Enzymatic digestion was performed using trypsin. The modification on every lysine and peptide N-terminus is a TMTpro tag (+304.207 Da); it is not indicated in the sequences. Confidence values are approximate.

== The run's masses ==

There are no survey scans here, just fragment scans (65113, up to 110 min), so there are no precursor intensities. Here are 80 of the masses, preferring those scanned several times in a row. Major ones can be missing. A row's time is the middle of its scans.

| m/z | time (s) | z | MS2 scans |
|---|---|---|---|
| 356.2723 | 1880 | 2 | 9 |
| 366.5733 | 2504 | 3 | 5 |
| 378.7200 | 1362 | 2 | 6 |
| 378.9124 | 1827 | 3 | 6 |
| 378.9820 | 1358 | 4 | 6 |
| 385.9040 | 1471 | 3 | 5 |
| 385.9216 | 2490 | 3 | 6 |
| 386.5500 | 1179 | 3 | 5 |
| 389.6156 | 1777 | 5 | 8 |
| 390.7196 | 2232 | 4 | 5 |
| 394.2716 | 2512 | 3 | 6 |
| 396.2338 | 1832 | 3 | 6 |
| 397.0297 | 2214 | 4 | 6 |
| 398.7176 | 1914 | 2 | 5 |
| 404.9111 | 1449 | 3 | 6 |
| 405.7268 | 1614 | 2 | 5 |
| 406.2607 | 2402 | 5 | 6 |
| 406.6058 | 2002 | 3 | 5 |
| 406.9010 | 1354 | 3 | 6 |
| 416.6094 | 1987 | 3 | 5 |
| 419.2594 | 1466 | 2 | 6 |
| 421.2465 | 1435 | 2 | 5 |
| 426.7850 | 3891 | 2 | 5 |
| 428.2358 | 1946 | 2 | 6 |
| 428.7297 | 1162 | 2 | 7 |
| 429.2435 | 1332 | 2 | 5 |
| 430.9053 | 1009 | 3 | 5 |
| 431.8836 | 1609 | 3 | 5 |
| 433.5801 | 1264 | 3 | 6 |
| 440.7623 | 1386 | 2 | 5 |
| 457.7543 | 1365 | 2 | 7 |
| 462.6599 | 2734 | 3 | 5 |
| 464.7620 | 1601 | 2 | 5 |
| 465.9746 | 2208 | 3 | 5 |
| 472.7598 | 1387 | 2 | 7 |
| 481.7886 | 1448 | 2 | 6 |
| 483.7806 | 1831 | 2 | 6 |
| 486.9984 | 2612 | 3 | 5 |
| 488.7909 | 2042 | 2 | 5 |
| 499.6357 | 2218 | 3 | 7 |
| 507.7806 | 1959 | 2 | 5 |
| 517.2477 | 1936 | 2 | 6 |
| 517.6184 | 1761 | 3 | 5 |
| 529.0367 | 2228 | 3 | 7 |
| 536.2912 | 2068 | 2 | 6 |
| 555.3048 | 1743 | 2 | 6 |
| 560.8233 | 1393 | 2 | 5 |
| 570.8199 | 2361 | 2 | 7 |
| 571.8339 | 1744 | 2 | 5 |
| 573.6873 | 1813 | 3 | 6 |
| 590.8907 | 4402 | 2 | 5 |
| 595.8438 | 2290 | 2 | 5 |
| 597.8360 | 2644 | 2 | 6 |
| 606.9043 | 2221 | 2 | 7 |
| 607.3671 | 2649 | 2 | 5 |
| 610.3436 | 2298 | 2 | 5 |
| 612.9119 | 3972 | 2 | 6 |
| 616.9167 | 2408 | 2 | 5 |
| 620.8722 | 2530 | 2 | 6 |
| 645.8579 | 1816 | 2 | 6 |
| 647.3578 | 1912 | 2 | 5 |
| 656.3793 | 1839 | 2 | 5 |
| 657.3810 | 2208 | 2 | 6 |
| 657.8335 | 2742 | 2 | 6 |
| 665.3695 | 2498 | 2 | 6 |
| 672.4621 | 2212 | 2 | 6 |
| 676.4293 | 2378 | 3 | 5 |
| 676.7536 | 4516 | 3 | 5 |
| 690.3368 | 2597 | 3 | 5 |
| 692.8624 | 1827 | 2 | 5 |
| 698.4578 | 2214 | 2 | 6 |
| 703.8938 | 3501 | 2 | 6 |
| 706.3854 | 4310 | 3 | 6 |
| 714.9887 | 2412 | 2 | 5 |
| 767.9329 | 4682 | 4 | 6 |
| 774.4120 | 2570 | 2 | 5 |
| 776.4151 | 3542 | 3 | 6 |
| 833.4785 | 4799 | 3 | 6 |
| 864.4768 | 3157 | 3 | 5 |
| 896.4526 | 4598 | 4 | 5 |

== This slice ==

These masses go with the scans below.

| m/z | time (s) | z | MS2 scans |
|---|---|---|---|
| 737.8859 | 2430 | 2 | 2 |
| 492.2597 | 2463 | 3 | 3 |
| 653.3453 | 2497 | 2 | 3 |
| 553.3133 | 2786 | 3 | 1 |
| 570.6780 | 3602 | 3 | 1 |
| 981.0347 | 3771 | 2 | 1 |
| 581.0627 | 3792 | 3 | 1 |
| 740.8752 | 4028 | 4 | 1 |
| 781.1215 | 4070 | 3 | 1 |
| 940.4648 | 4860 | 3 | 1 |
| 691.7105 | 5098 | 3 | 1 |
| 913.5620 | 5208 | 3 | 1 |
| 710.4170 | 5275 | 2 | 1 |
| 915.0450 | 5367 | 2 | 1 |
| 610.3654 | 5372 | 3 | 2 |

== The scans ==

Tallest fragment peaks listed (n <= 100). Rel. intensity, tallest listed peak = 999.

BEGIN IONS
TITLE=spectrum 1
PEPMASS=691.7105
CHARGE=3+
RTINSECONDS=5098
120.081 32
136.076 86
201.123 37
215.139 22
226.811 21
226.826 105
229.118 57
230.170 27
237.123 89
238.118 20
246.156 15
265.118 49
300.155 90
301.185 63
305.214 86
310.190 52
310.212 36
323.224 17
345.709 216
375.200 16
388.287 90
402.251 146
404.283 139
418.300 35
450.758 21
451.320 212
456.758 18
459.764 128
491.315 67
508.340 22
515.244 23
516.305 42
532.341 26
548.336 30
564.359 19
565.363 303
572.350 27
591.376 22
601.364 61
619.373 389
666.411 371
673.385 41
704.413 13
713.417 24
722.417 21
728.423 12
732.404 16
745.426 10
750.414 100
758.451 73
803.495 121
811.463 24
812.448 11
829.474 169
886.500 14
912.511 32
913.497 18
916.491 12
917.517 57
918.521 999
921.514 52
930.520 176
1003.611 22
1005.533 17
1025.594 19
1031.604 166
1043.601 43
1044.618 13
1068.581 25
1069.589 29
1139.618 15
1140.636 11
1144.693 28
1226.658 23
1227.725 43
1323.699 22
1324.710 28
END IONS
Top candidate: LNSMPSAFYSVNLVAR
Confidence: confident
Marked peaks: 246.156 is y2, 572.350 is y5, 758.451 is y7, 921.514 is y8, 1068.581 is y9, 1139.618 is y10, 1226.658 is y11, 1323.699 is y12, 418.300 is b1, 532.341 is b2, 619.373 is b3, 750.414 is b4, 1005.533 is b7, 601.364 is b3-H2O, 732.404 is b4-H2O, 916.491 is b6-H2O, 591.376 is a3, 722.417 is a4, 120.081 is imm(F), 136.076 is imm(Y), 305.214 is cleaved tag, 1069.589 is y9 13C, 1324.710 is y12 13C
Likely co-fragmented peptide: VSQALDILTYTNK (3+), giving 451.320 is y1, 491.315 is b2, 565.363 is y2, 666.411 is y3, 803.495 is b5, 829.474 is y4, 918.521 is b6, 930.520 is y5, 1031.604 is b7, 1043.601 is y6, 1144.693 is b8

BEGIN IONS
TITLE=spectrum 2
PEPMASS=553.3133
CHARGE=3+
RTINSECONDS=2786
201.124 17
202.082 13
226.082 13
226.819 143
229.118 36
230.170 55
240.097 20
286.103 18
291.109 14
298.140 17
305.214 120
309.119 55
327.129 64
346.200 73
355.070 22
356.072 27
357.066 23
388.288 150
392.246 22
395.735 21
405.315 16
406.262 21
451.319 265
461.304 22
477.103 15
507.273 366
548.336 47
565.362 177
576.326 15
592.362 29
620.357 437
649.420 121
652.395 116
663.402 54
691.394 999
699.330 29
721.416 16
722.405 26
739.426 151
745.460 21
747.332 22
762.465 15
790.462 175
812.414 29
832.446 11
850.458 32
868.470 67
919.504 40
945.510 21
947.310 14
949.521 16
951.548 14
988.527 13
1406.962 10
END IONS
Top candidate: SDIAVESSNK
Confidence: confident
Marked peaks: 451.319 is y1, 565.362 is y2, 652.395 is y3, 739.426 is y4, 868.470 is y5, 392.246 is b1, 507.273 is b2, 620.357 is b3, 691.394 is b4, 790.462 is b5, 919.504 is b6, 548.336 is y2-NH3, 721.416 is y4-H2O, 722.405 is y4-NH3, 850.458 is y5-H2O, 949.521 is y6-H2O, 988.527 is b7-H2O, 592.362 is a3, 663.402 is a4, 762.465 is a5, 201.124 is internal DI-CO, 202.082 is internal SN, 229.118 is internal DI, 305.214 is cleaved tag

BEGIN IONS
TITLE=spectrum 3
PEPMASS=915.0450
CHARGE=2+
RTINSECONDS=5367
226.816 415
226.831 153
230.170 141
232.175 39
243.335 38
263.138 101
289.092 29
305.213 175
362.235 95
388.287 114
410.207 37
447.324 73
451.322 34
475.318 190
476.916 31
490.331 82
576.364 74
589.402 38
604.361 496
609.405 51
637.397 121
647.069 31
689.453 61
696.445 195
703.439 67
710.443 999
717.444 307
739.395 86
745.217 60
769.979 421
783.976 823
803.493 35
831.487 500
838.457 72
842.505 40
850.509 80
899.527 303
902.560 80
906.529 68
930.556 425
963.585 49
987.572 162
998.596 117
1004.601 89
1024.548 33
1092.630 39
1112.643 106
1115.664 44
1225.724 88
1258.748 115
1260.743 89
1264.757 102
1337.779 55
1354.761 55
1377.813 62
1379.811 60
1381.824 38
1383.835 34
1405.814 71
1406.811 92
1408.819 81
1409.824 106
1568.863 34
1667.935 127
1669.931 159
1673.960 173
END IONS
Top candidate: GLEINVGKFPF
Confidence: confident
Marked peaks: 263.138 is y2, 410.207 is y3, 842.505 is y4, 899.527 is y5, 998.596 is y6, 1112.643 is y7, 1225.724 is y8, 1354.761 is y9, 362.235 is b1, 475.318 is b2, 604.361 is b3, 717.444 is b4, 831.487 is b5, 930.556 is b6, 987.572 is b7, 710.443 is b8++, 783.976 is b9++, 447.324 is a2, 576.364 is a3, 689.453 is a4, 803.493 is a5, 902.560 is a6, 906.529 is parent-NH3++, 490.331 is internal GK, 637.397 is internal GKF, 703.439 is internal NVGK, 305.213 is cleaved tag

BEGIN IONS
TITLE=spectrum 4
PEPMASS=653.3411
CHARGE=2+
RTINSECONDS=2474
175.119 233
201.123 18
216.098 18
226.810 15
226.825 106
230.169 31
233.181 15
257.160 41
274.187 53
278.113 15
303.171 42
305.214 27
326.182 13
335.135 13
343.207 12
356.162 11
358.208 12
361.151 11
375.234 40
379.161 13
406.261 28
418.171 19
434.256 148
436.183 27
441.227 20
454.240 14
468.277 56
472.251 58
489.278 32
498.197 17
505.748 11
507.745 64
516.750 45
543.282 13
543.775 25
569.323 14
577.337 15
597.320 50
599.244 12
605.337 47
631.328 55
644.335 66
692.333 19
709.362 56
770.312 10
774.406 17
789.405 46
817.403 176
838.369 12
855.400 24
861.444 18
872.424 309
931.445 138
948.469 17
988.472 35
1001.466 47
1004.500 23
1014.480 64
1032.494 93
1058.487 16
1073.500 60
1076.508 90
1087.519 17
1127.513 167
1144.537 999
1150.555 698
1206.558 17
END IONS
Top candidate: EYGYNTVR
Confidence: confident
Marked peaks: 175.119 is y1, 274.187 is y2, 375.234 is y3, 489.278 is y4, 709.362 is y6, 872.424 is y7, 434.256 is b1, 597.320 is b2, 817.403 is b4, 931.445 is b5, 1032.494 is b6, 257.160 is y2-NH3, 358.208 is y3-NH3, 472.251 is y4-NH3, 692.333 is y6-NH3, 855.400 is y7-NH3, 1014.480 is b6-H2O, 406.261 is a1, 569.323 is a2, 789.405 is a4, 1004.500 is a6, 644.335 is parent-H2O++, 335.135 is internal GYN, 361.151 is internal YNT-H2O, 379.161 is internal YNT, 436.183 is internal GYNT, 498.197 is internal YGYN, 305.214 is cleaved tag

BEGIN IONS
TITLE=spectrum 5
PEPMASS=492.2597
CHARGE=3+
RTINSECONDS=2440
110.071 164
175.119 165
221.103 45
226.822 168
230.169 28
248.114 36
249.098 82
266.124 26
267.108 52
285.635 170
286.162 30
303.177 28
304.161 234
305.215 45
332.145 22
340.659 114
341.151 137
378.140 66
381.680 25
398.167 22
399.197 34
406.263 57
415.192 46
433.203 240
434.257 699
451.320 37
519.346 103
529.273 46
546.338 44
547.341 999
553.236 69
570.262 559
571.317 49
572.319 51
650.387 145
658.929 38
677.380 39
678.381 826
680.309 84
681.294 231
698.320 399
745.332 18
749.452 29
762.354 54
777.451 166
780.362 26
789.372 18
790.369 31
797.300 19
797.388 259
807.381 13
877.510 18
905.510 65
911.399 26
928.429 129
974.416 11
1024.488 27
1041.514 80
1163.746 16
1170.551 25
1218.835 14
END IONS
Top candidate: ELMVQHEER
Confidence: confident
Marked peaks: 175.119 is y1, 304.161 is y2, 433.203 is y3, 570.262 is y4, 285.635 is y4++, 698.320 is y5, 797.388 is y6, 399.197 is y6++, 928.429 is y7, 1041.514 is y8, 434.257 is b1, 547.341 is b2, 678.381 is b3, 777.451 is b4, 905.510 is b5, 415.192 is y3-H2O, 553.236 is y4-NH3, 680.309 is y5-H2O, 681.294 is y5-NH3, 340.659 is y5-H2O++, 341.151 is y5-NH3++, 780.362 is y6-NH3, 911.399 is y7-NH3, 1024.488 is y8-NH3, 406.263 is a1, 519.346 is a2, 650.387 is a3, 749.452 is a4, 877.510 is a5, 249.098 is internal HE-H2O, 266.124 is internal QH, 267.108 is internal HE, 110.071 is imm(H), 305.215 is cleaved tag

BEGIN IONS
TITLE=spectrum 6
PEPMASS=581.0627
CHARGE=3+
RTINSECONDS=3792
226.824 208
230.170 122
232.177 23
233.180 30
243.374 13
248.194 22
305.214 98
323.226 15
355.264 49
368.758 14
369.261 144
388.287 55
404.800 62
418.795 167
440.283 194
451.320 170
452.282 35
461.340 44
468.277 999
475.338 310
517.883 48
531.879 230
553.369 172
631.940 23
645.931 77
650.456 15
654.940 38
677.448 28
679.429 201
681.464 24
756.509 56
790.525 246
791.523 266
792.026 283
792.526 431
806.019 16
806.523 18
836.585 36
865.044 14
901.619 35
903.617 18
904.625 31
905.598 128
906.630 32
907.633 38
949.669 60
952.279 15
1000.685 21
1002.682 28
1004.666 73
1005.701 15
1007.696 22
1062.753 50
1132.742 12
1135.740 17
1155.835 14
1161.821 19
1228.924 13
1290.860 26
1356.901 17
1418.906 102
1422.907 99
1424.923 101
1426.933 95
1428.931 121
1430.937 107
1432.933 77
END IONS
Top candidate: KVLIVEK
Confidence: likely
Marked peaks: 451.320 is y1, 679.429 is y3, 905.598 is y5, 1004.666 is y6, 369.261 is b1++, 836.585 is b2, 418.795 is b2++, 949.669 is b3, 475.338 is b3++, 1062.753 is b4, 531.879 is b4++, 1161.821 is b5, 1290.860 is b6, 645.931 is b6++, 305.214 is cleaved tag

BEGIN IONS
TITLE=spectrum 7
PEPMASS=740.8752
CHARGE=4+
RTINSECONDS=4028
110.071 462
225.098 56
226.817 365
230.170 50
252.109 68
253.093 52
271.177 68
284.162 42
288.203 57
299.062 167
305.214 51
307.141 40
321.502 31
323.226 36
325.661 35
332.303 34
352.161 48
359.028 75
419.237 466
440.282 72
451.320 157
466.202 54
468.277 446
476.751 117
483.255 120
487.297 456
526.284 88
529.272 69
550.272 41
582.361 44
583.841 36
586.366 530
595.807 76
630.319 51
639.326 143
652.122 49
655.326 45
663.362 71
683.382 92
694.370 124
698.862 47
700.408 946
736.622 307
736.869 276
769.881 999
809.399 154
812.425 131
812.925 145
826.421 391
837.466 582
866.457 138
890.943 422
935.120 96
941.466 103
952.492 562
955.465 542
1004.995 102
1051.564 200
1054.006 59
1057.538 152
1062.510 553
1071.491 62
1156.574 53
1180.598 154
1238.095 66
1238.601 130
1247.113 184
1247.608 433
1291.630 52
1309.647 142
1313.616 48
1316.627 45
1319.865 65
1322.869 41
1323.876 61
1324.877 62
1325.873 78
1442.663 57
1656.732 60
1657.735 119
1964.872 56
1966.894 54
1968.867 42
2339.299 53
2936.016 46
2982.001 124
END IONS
Top candidate: YPEDRPQSFNIEEVDHNVAQLR
Confidence: confident
Marked peaks: 288.203 is y2, 487.297 is y4, 586.366 is y5, 700.408 is y6, 837.466 is y7, 419.237 is y7++, 952.492 is y8, 476.751 is y8++, 1051.564 is y9, 526.284 is y9++, 1180.598 is y10, 1309.647 is y11, 655.326 is y11++, 1247.113 is y21++, 468.277 is b1, 694.370 is b3, 809.399 is b4, 483.255 is b5++, 595.807 is b7++, 639.326 is b8++, 769.881 is b10++, 826.421 is b11++, 890.943 is b12++, 955.465 is b13++, 1004.995 is b14++, 1062.510 is b15++, 271.177 is y2-NH3, 683.382 is y6-NH3, 1291.630 is y11-H2O, 1238.095 is y21-H2O++, 1238.601 is y21-NH3++, 630.319 is b8-H2O++, 1054.006 is b15-NH3++, 440.282 is a1, 736.622 is parent-NH3++++, 225.098 is internal DH-CO, 252.109 is internal HN, 253.093 is internal DH, 352.161 is internal VDH, 466.202 is internal VDHN, 110.071 is imm(H), 305.214 is cleaved tag, 736.869 is parent-NH3++++ 13C, 1247.608 is y21++ 13C

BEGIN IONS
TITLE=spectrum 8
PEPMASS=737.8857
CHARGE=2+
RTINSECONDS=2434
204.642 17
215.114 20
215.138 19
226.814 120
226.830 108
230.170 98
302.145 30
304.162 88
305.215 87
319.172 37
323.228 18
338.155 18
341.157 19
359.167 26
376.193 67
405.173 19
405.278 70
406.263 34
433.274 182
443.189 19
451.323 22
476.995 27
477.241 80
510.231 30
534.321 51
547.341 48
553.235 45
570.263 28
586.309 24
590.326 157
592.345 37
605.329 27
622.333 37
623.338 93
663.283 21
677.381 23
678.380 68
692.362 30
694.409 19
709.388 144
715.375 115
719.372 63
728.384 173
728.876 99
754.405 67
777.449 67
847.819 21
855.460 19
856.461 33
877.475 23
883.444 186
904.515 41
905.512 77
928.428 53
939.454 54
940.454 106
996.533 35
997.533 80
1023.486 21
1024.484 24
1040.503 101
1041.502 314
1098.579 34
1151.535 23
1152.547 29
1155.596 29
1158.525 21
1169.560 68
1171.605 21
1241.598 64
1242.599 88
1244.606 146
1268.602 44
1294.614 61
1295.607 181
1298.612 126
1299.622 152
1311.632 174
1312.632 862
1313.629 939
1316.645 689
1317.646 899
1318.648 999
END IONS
The same neutral mass as scan 5, in a different charge state and at about the same time. Recurring here: that scan's b2, b3, b4, b5, y2, y4, y7 and y8.
Top candidate: ELMVQHEER
Confidence: probable
Marked peaks: 304.162 is y2, 570.263 is y4, 928.428 is y7, 1041.502 is y8, 547.341 is b2, 678.380 is b3, 777.449 is b4, 905.512 is b5, 1171.605 is b7, 586.309 is b7++, 553.235 is y4-NH3, 1024.484 is y8-NH3, 406.263 is a1, 728.876 is parent-H2O++, 305.215 is cleaved tag

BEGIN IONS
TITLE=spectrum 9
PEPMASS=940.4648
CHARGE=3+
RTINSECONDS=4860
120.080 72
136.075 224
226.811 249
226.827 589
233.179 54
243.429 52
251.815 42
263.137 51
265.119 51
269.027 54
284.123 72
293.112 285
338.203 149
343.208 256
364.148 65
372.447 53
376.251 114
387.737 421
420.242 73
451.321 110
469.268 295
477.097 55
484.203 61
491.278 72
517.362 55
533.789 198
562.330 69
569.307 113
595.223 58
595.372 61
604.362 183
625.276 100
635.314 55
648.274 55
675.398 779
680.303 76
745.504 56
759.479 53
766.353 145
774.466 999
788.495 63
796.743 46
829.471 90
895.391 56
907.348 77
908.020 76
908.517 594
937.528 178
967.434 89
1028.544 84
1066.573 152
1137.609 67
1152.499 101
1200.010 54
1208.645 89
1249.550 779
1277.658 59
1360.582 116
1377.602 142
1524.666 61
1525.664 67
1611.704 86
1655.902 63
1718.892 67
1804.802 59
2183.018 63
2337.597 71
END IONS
Top candidate: unassigned

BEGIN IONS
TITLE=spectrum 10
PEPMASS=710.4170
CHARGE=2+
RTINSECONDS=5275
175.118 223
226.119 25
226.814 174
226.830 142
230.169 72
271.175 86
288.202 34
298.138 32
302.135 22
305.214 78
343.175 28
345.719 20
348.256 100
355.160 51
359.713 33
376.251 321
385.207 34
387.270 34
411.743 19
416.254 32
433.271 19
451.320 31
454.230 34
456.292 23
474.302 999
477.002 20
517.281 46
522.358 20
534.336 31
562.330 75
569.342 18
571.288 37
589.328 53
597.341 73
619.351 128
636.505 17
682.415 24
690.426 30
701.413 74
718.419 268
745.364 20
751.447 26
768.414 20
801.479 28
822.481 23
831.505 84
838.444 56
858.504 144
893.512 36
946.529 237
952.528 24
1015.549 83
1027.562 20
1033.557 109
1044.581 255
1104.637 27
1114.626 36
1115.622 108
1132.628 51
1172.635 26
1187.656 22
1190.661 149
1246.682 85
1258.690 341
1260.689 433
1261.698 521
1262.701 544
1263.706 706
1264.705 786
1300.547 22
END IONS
Top candidate: AWGVLDSVLR
Confidence: confident
Marked peaks: 175.118 is y1, 288.202 is y2, 387.270 is y3, 474.302 is y4, 589.328 is y5, 801.479 is y7, 858.504 is y8, 1044.581 is y9, 376.251 is b1, 562.330 is b2, 619.351 is b3, 718.419 is b4, 831.505 is b5, 946.529 is b6, 1033.557 is b7, 1132.628 is b8, 271.175 is y2-NH3, 456.292 is y4-H2O, 1027.562 is y9-NH3, 1015.549 is b7-H2O, 1114.626 is b8-H2O, 348.256 is a1, 534.336 is a2, 690.426 is a4, 1104.637 is a8, 701.413 is parent-H2O++, 302.135 is internal DSV, 343.175 is internal WGV, 385.207 is internal GVLD, 305.214 is cleaved tag

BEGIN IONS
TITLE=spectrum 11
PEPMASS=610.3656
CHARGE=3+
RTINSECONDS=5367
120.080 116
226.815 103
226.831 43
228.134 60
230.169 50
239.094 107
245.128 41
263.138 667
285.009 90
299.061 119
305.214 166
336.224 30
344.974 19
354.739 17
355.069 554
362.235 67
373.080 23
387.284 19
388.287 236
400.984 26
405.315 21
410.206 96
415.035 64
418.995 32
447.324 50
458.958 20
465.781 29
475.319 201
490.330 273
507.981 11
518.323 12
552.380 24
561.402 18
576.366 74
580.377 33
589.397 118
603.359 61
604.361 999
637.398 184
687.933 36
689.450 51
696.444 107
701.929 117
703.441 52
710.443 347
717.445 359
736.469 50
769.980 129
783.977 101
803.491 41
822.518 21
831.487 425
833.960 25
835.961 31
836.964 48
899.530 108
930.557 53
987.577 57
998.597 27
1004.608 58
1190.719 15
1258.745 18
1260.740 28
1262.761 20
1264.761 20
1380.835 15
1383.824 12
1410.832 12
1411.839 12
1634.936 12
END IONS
Same neutral mass as scan 3, in a different charge state and at about the same time. Shared peaks include that scan's b6, b7, b8++, b9++, y2, y3, y5 and y6.
Top candidate: GLEINVGKFPF
Confidence: confident
Marked peaks: 263.138 is y2, 410.206 is y3, 899.530 is y5, 998.597 is y6, 362.235 is b1, 475.319 is b2, 604.361 is b3, 717.445 is b4, 831.487 is b5, 930.557 is b6, 987.577 is b7, 710.443 is b8++, 783.977 is b9++, 245.128 is y2-H2O, 701.929 is b8-NH3++, 447.324 is a2, 576.366 is a3, 689.450 is a4, 803.491 is a5, 228.134 is internal IN, 490.330 is internal GK, 552.380 is internal KF-CO, 580.377 is internal KF, 589.397 is internal VGK, 637.398 is internal GKF, 703.441 is internal NVGK, 736.469 is internal VGKF, 120.080 is imm(F), 305.214 is cleaved tag

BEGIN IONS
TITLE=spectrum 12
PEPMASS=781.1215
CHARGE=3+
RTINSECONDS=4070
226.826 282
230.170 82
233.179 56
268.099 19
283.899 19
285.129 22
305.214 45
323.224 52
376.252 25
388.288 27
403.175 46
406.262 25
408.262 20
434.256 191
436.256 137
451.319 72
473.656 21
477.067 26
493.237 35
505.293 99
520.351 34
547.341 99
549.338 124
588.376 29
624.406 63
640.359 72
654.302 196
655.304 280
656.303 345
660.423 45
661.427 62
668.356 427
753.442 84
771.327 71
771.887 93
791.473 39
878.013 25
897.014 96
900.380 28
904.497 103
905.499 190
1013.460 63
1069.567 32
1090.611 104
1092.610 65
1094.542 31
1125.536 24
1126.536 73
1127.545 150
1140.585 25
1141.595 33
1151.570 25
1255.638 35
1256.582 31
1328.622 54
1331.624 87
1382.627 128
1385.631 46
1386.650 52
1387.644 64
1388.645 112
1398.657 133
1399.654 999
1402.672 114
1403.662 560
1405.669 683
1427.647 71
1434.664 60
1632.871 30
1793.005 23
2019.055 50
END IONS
Top candidate: MIPGFEDGIKGHK
Confidence: probable
Marked peaks: 451.319 is y1, 588.376 is y2, 624.406 is y6++, 1793.005 is y11, 897.014 is y11++, 436.256 is b1, 549.338 is b2, 1094.542 is b7, 1151.570 is b8, 408.262 is a1, 305.214 is cleaved tag

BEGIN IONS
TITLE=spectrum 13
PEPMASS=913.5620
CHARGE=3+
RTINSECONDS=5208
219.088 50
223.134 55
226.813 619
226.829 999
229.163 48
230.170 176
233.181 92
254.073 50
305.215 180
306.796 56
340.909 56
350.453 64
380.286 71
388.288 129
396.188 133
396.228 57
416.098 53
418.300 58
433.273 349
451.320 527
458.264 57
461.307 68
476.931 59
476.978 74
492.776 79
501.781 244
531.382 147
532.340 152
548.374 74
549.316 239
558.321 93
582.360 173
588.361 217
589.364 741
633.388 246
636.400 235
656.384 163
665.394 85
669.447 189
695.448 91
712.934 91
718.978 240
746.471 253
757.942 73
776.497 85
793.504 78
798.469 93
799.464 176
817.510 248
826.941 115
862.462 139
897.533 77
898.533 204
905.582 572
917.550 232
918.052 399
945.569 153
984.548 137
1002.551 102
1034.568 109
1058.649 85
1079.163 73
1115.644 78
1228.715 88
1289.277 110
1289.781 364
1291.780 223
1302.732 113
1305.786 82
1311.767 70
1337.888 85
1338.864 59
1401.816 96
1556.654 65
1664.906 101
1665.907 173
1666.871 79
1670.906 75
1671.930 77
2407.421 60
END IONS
Top candidate: QVTIAQLEDVKPLLMK
Confidence: confident
Marked peaks: 451.320 is y1, 582.360 is y2, 695.448 is y3, 905.582 is y5, 1337.888 is y6, 669.447 is y6++, 718.978 is y7++, 776.497 is y8++, 433.273 is b1, 532.340 is b2, 633.388 is b3, 746.471 is b4, 817.510 is b5, 945.569 is b6, 1058.649 is b7, 1302.732 is b9, 917.550 is b11++, 1079.163 is b14++, 305.215 is cleaved tag, 918.052 is b11++ 13C

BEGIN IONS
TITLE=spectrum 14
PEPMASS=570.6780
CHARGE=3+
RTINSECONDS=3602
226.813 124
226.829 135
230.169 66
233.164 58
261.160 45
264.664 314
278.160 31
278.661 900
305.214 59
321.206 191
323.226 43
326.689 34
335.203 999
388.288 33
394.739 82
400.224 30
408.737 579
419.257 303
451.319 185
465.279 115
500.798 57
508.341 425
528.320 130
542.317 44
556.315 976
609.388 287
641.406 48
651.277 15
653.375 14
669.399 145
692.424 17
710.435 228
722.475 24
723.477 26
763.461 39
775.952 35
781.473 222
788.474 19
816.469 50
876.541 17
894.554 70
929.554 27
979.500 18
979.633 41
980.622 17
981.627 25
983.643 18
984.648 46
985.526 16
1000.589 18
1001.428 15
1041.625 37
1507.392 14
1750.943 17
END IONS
Top candidate: NHLFLATTGK
Confidence: confident
Marked peaks: 451.319 is y1, 508.341 is y2, 609.388 is y3, 710.435 is y4, 781.473 is y5, 894.554 is y6, 1041.625 is y7, 419.257 is b1, 556.315 is b2, 278.661 is b2++, 669.399 is b3, 335.203 is b3++, 816.469 is b4, 408.737 is b4++, 929.554 is b5, 465.279 is b5++, 1000.589 is b6, 500.798 is b6++, 692.424 is y4-H2O, 763.461 is y5-H2O, 876.541 is y6-H2O, 326.689 is b3-NH3++, 400.224 is b4-NH3++, 542.317 is b7-H2O++, 528.320 is a2, 641.406 is a3, 788.474 is a4, 233.164 is internal LF-CO, 261.160 is internal LF, 305.214 is cleaved tag

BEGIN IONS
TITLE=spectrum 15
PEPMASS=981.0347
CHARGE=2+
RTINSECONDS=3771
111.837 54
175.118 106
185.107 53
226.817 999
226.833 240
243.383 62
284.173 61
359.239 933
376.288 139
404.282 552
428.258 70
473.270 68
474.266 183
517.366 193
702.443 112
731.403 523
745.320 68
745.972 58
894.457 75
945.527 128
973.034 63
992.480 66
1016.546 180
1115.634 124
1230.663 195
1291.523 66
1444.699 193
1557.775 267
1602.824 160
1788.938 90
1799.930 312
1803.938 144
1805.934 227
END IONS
Top candidate: VIGQNEAVDAVSN[+0.9840]AIR
Confidence: confident
Marked peaks: 175.118 is y1, 359.239 is y3, 474.266 is y4, 731.403 is y7, 1444.699 is y14, 1557.775 is y15, 404.282 is b1, 517.366 is b2, 702.443 is b4, 945.527 is b6, 1115.634 is b8, 1230.663 is b9, 1602.824 is b13, 376.288 is a1

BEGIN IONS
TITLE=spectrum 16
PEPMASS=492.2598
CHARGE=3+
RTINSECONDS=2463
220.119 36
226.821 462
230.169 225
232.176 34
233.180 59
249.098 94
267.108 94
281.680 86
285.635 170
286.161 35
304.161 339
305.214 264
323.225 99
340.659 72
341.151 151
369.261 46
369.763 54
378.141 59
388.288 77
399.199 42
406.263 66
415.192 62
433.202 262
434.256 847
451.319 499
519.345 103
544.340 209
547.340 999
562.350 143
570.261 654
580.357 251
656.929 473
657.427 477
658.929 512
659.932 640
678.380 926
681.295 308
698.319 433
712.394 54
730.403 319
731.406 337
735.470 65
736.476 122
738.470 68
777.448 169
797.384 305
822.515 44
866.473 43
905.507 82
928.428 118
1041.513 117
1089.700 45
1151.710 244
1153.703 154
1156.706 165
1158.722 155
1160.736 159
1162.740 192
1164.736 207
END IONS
Same precursor as scan 5 and at about the same time. Shared peaks include that scan's y3, y4, y4++, y5, y6, y6++, y7 and y8.
Top candidate: ELMVQHEER
Confidence: confident
Marked peaks: 304.161 is y2, 433.202 is y3, 570.261 is y4, 285.635 is y4++, 698.319 is y5, 797.384 is y6, 399.199 is y6++, 928.428 is y7, 1041.513 is y8, 434.256 is b1, 547.340 is b2, 678.380 is b3, 777.448 is b4, 905.507 is b5, 415.192 is y3-H2O, 681.295 is y5-NH3, 340.659 is y5-H2O++, 341.151 is y5-NH3++, 406.263 is a1, 519.345 is a2, 249.098 is internal HE-H2O, 267.108 is internal HE, 305.214 is cleaved tag

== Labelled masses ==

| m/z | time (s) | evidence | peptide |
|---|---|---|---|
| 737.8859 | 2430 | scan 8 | ELMVQHEER |
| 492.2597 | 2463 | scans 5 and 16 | ELMVQHEER |
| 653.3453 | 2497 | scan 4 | EYGYNTVR |
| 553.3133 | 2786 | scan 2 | SDIAVESSNK |
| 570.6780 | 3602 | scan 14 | NHLFLATTGK |
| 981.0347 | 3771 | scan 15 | VIGQNEAVDAVSN[+0.9840]AIR |
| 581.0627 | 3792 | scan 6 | KVLIVEK (uncertain) |
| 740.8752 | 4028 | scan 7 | YPEDRPQSFNIEEVDHNVAQLR |
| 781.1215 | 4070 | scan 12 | MIPGFEDGIKGHK |
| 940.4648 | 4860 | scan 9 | no label |
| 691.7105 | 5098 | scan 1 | LNSMPSAFYSVNLVAR |
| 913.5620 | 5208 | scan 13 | QVTIAQLEDVKPLLMK |
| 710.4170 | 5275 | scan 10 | AWGVLDSVLR |
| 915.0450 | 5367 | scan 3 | GLEINVGKFPF |
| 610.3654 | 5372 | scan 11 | GLEINVGKFPF |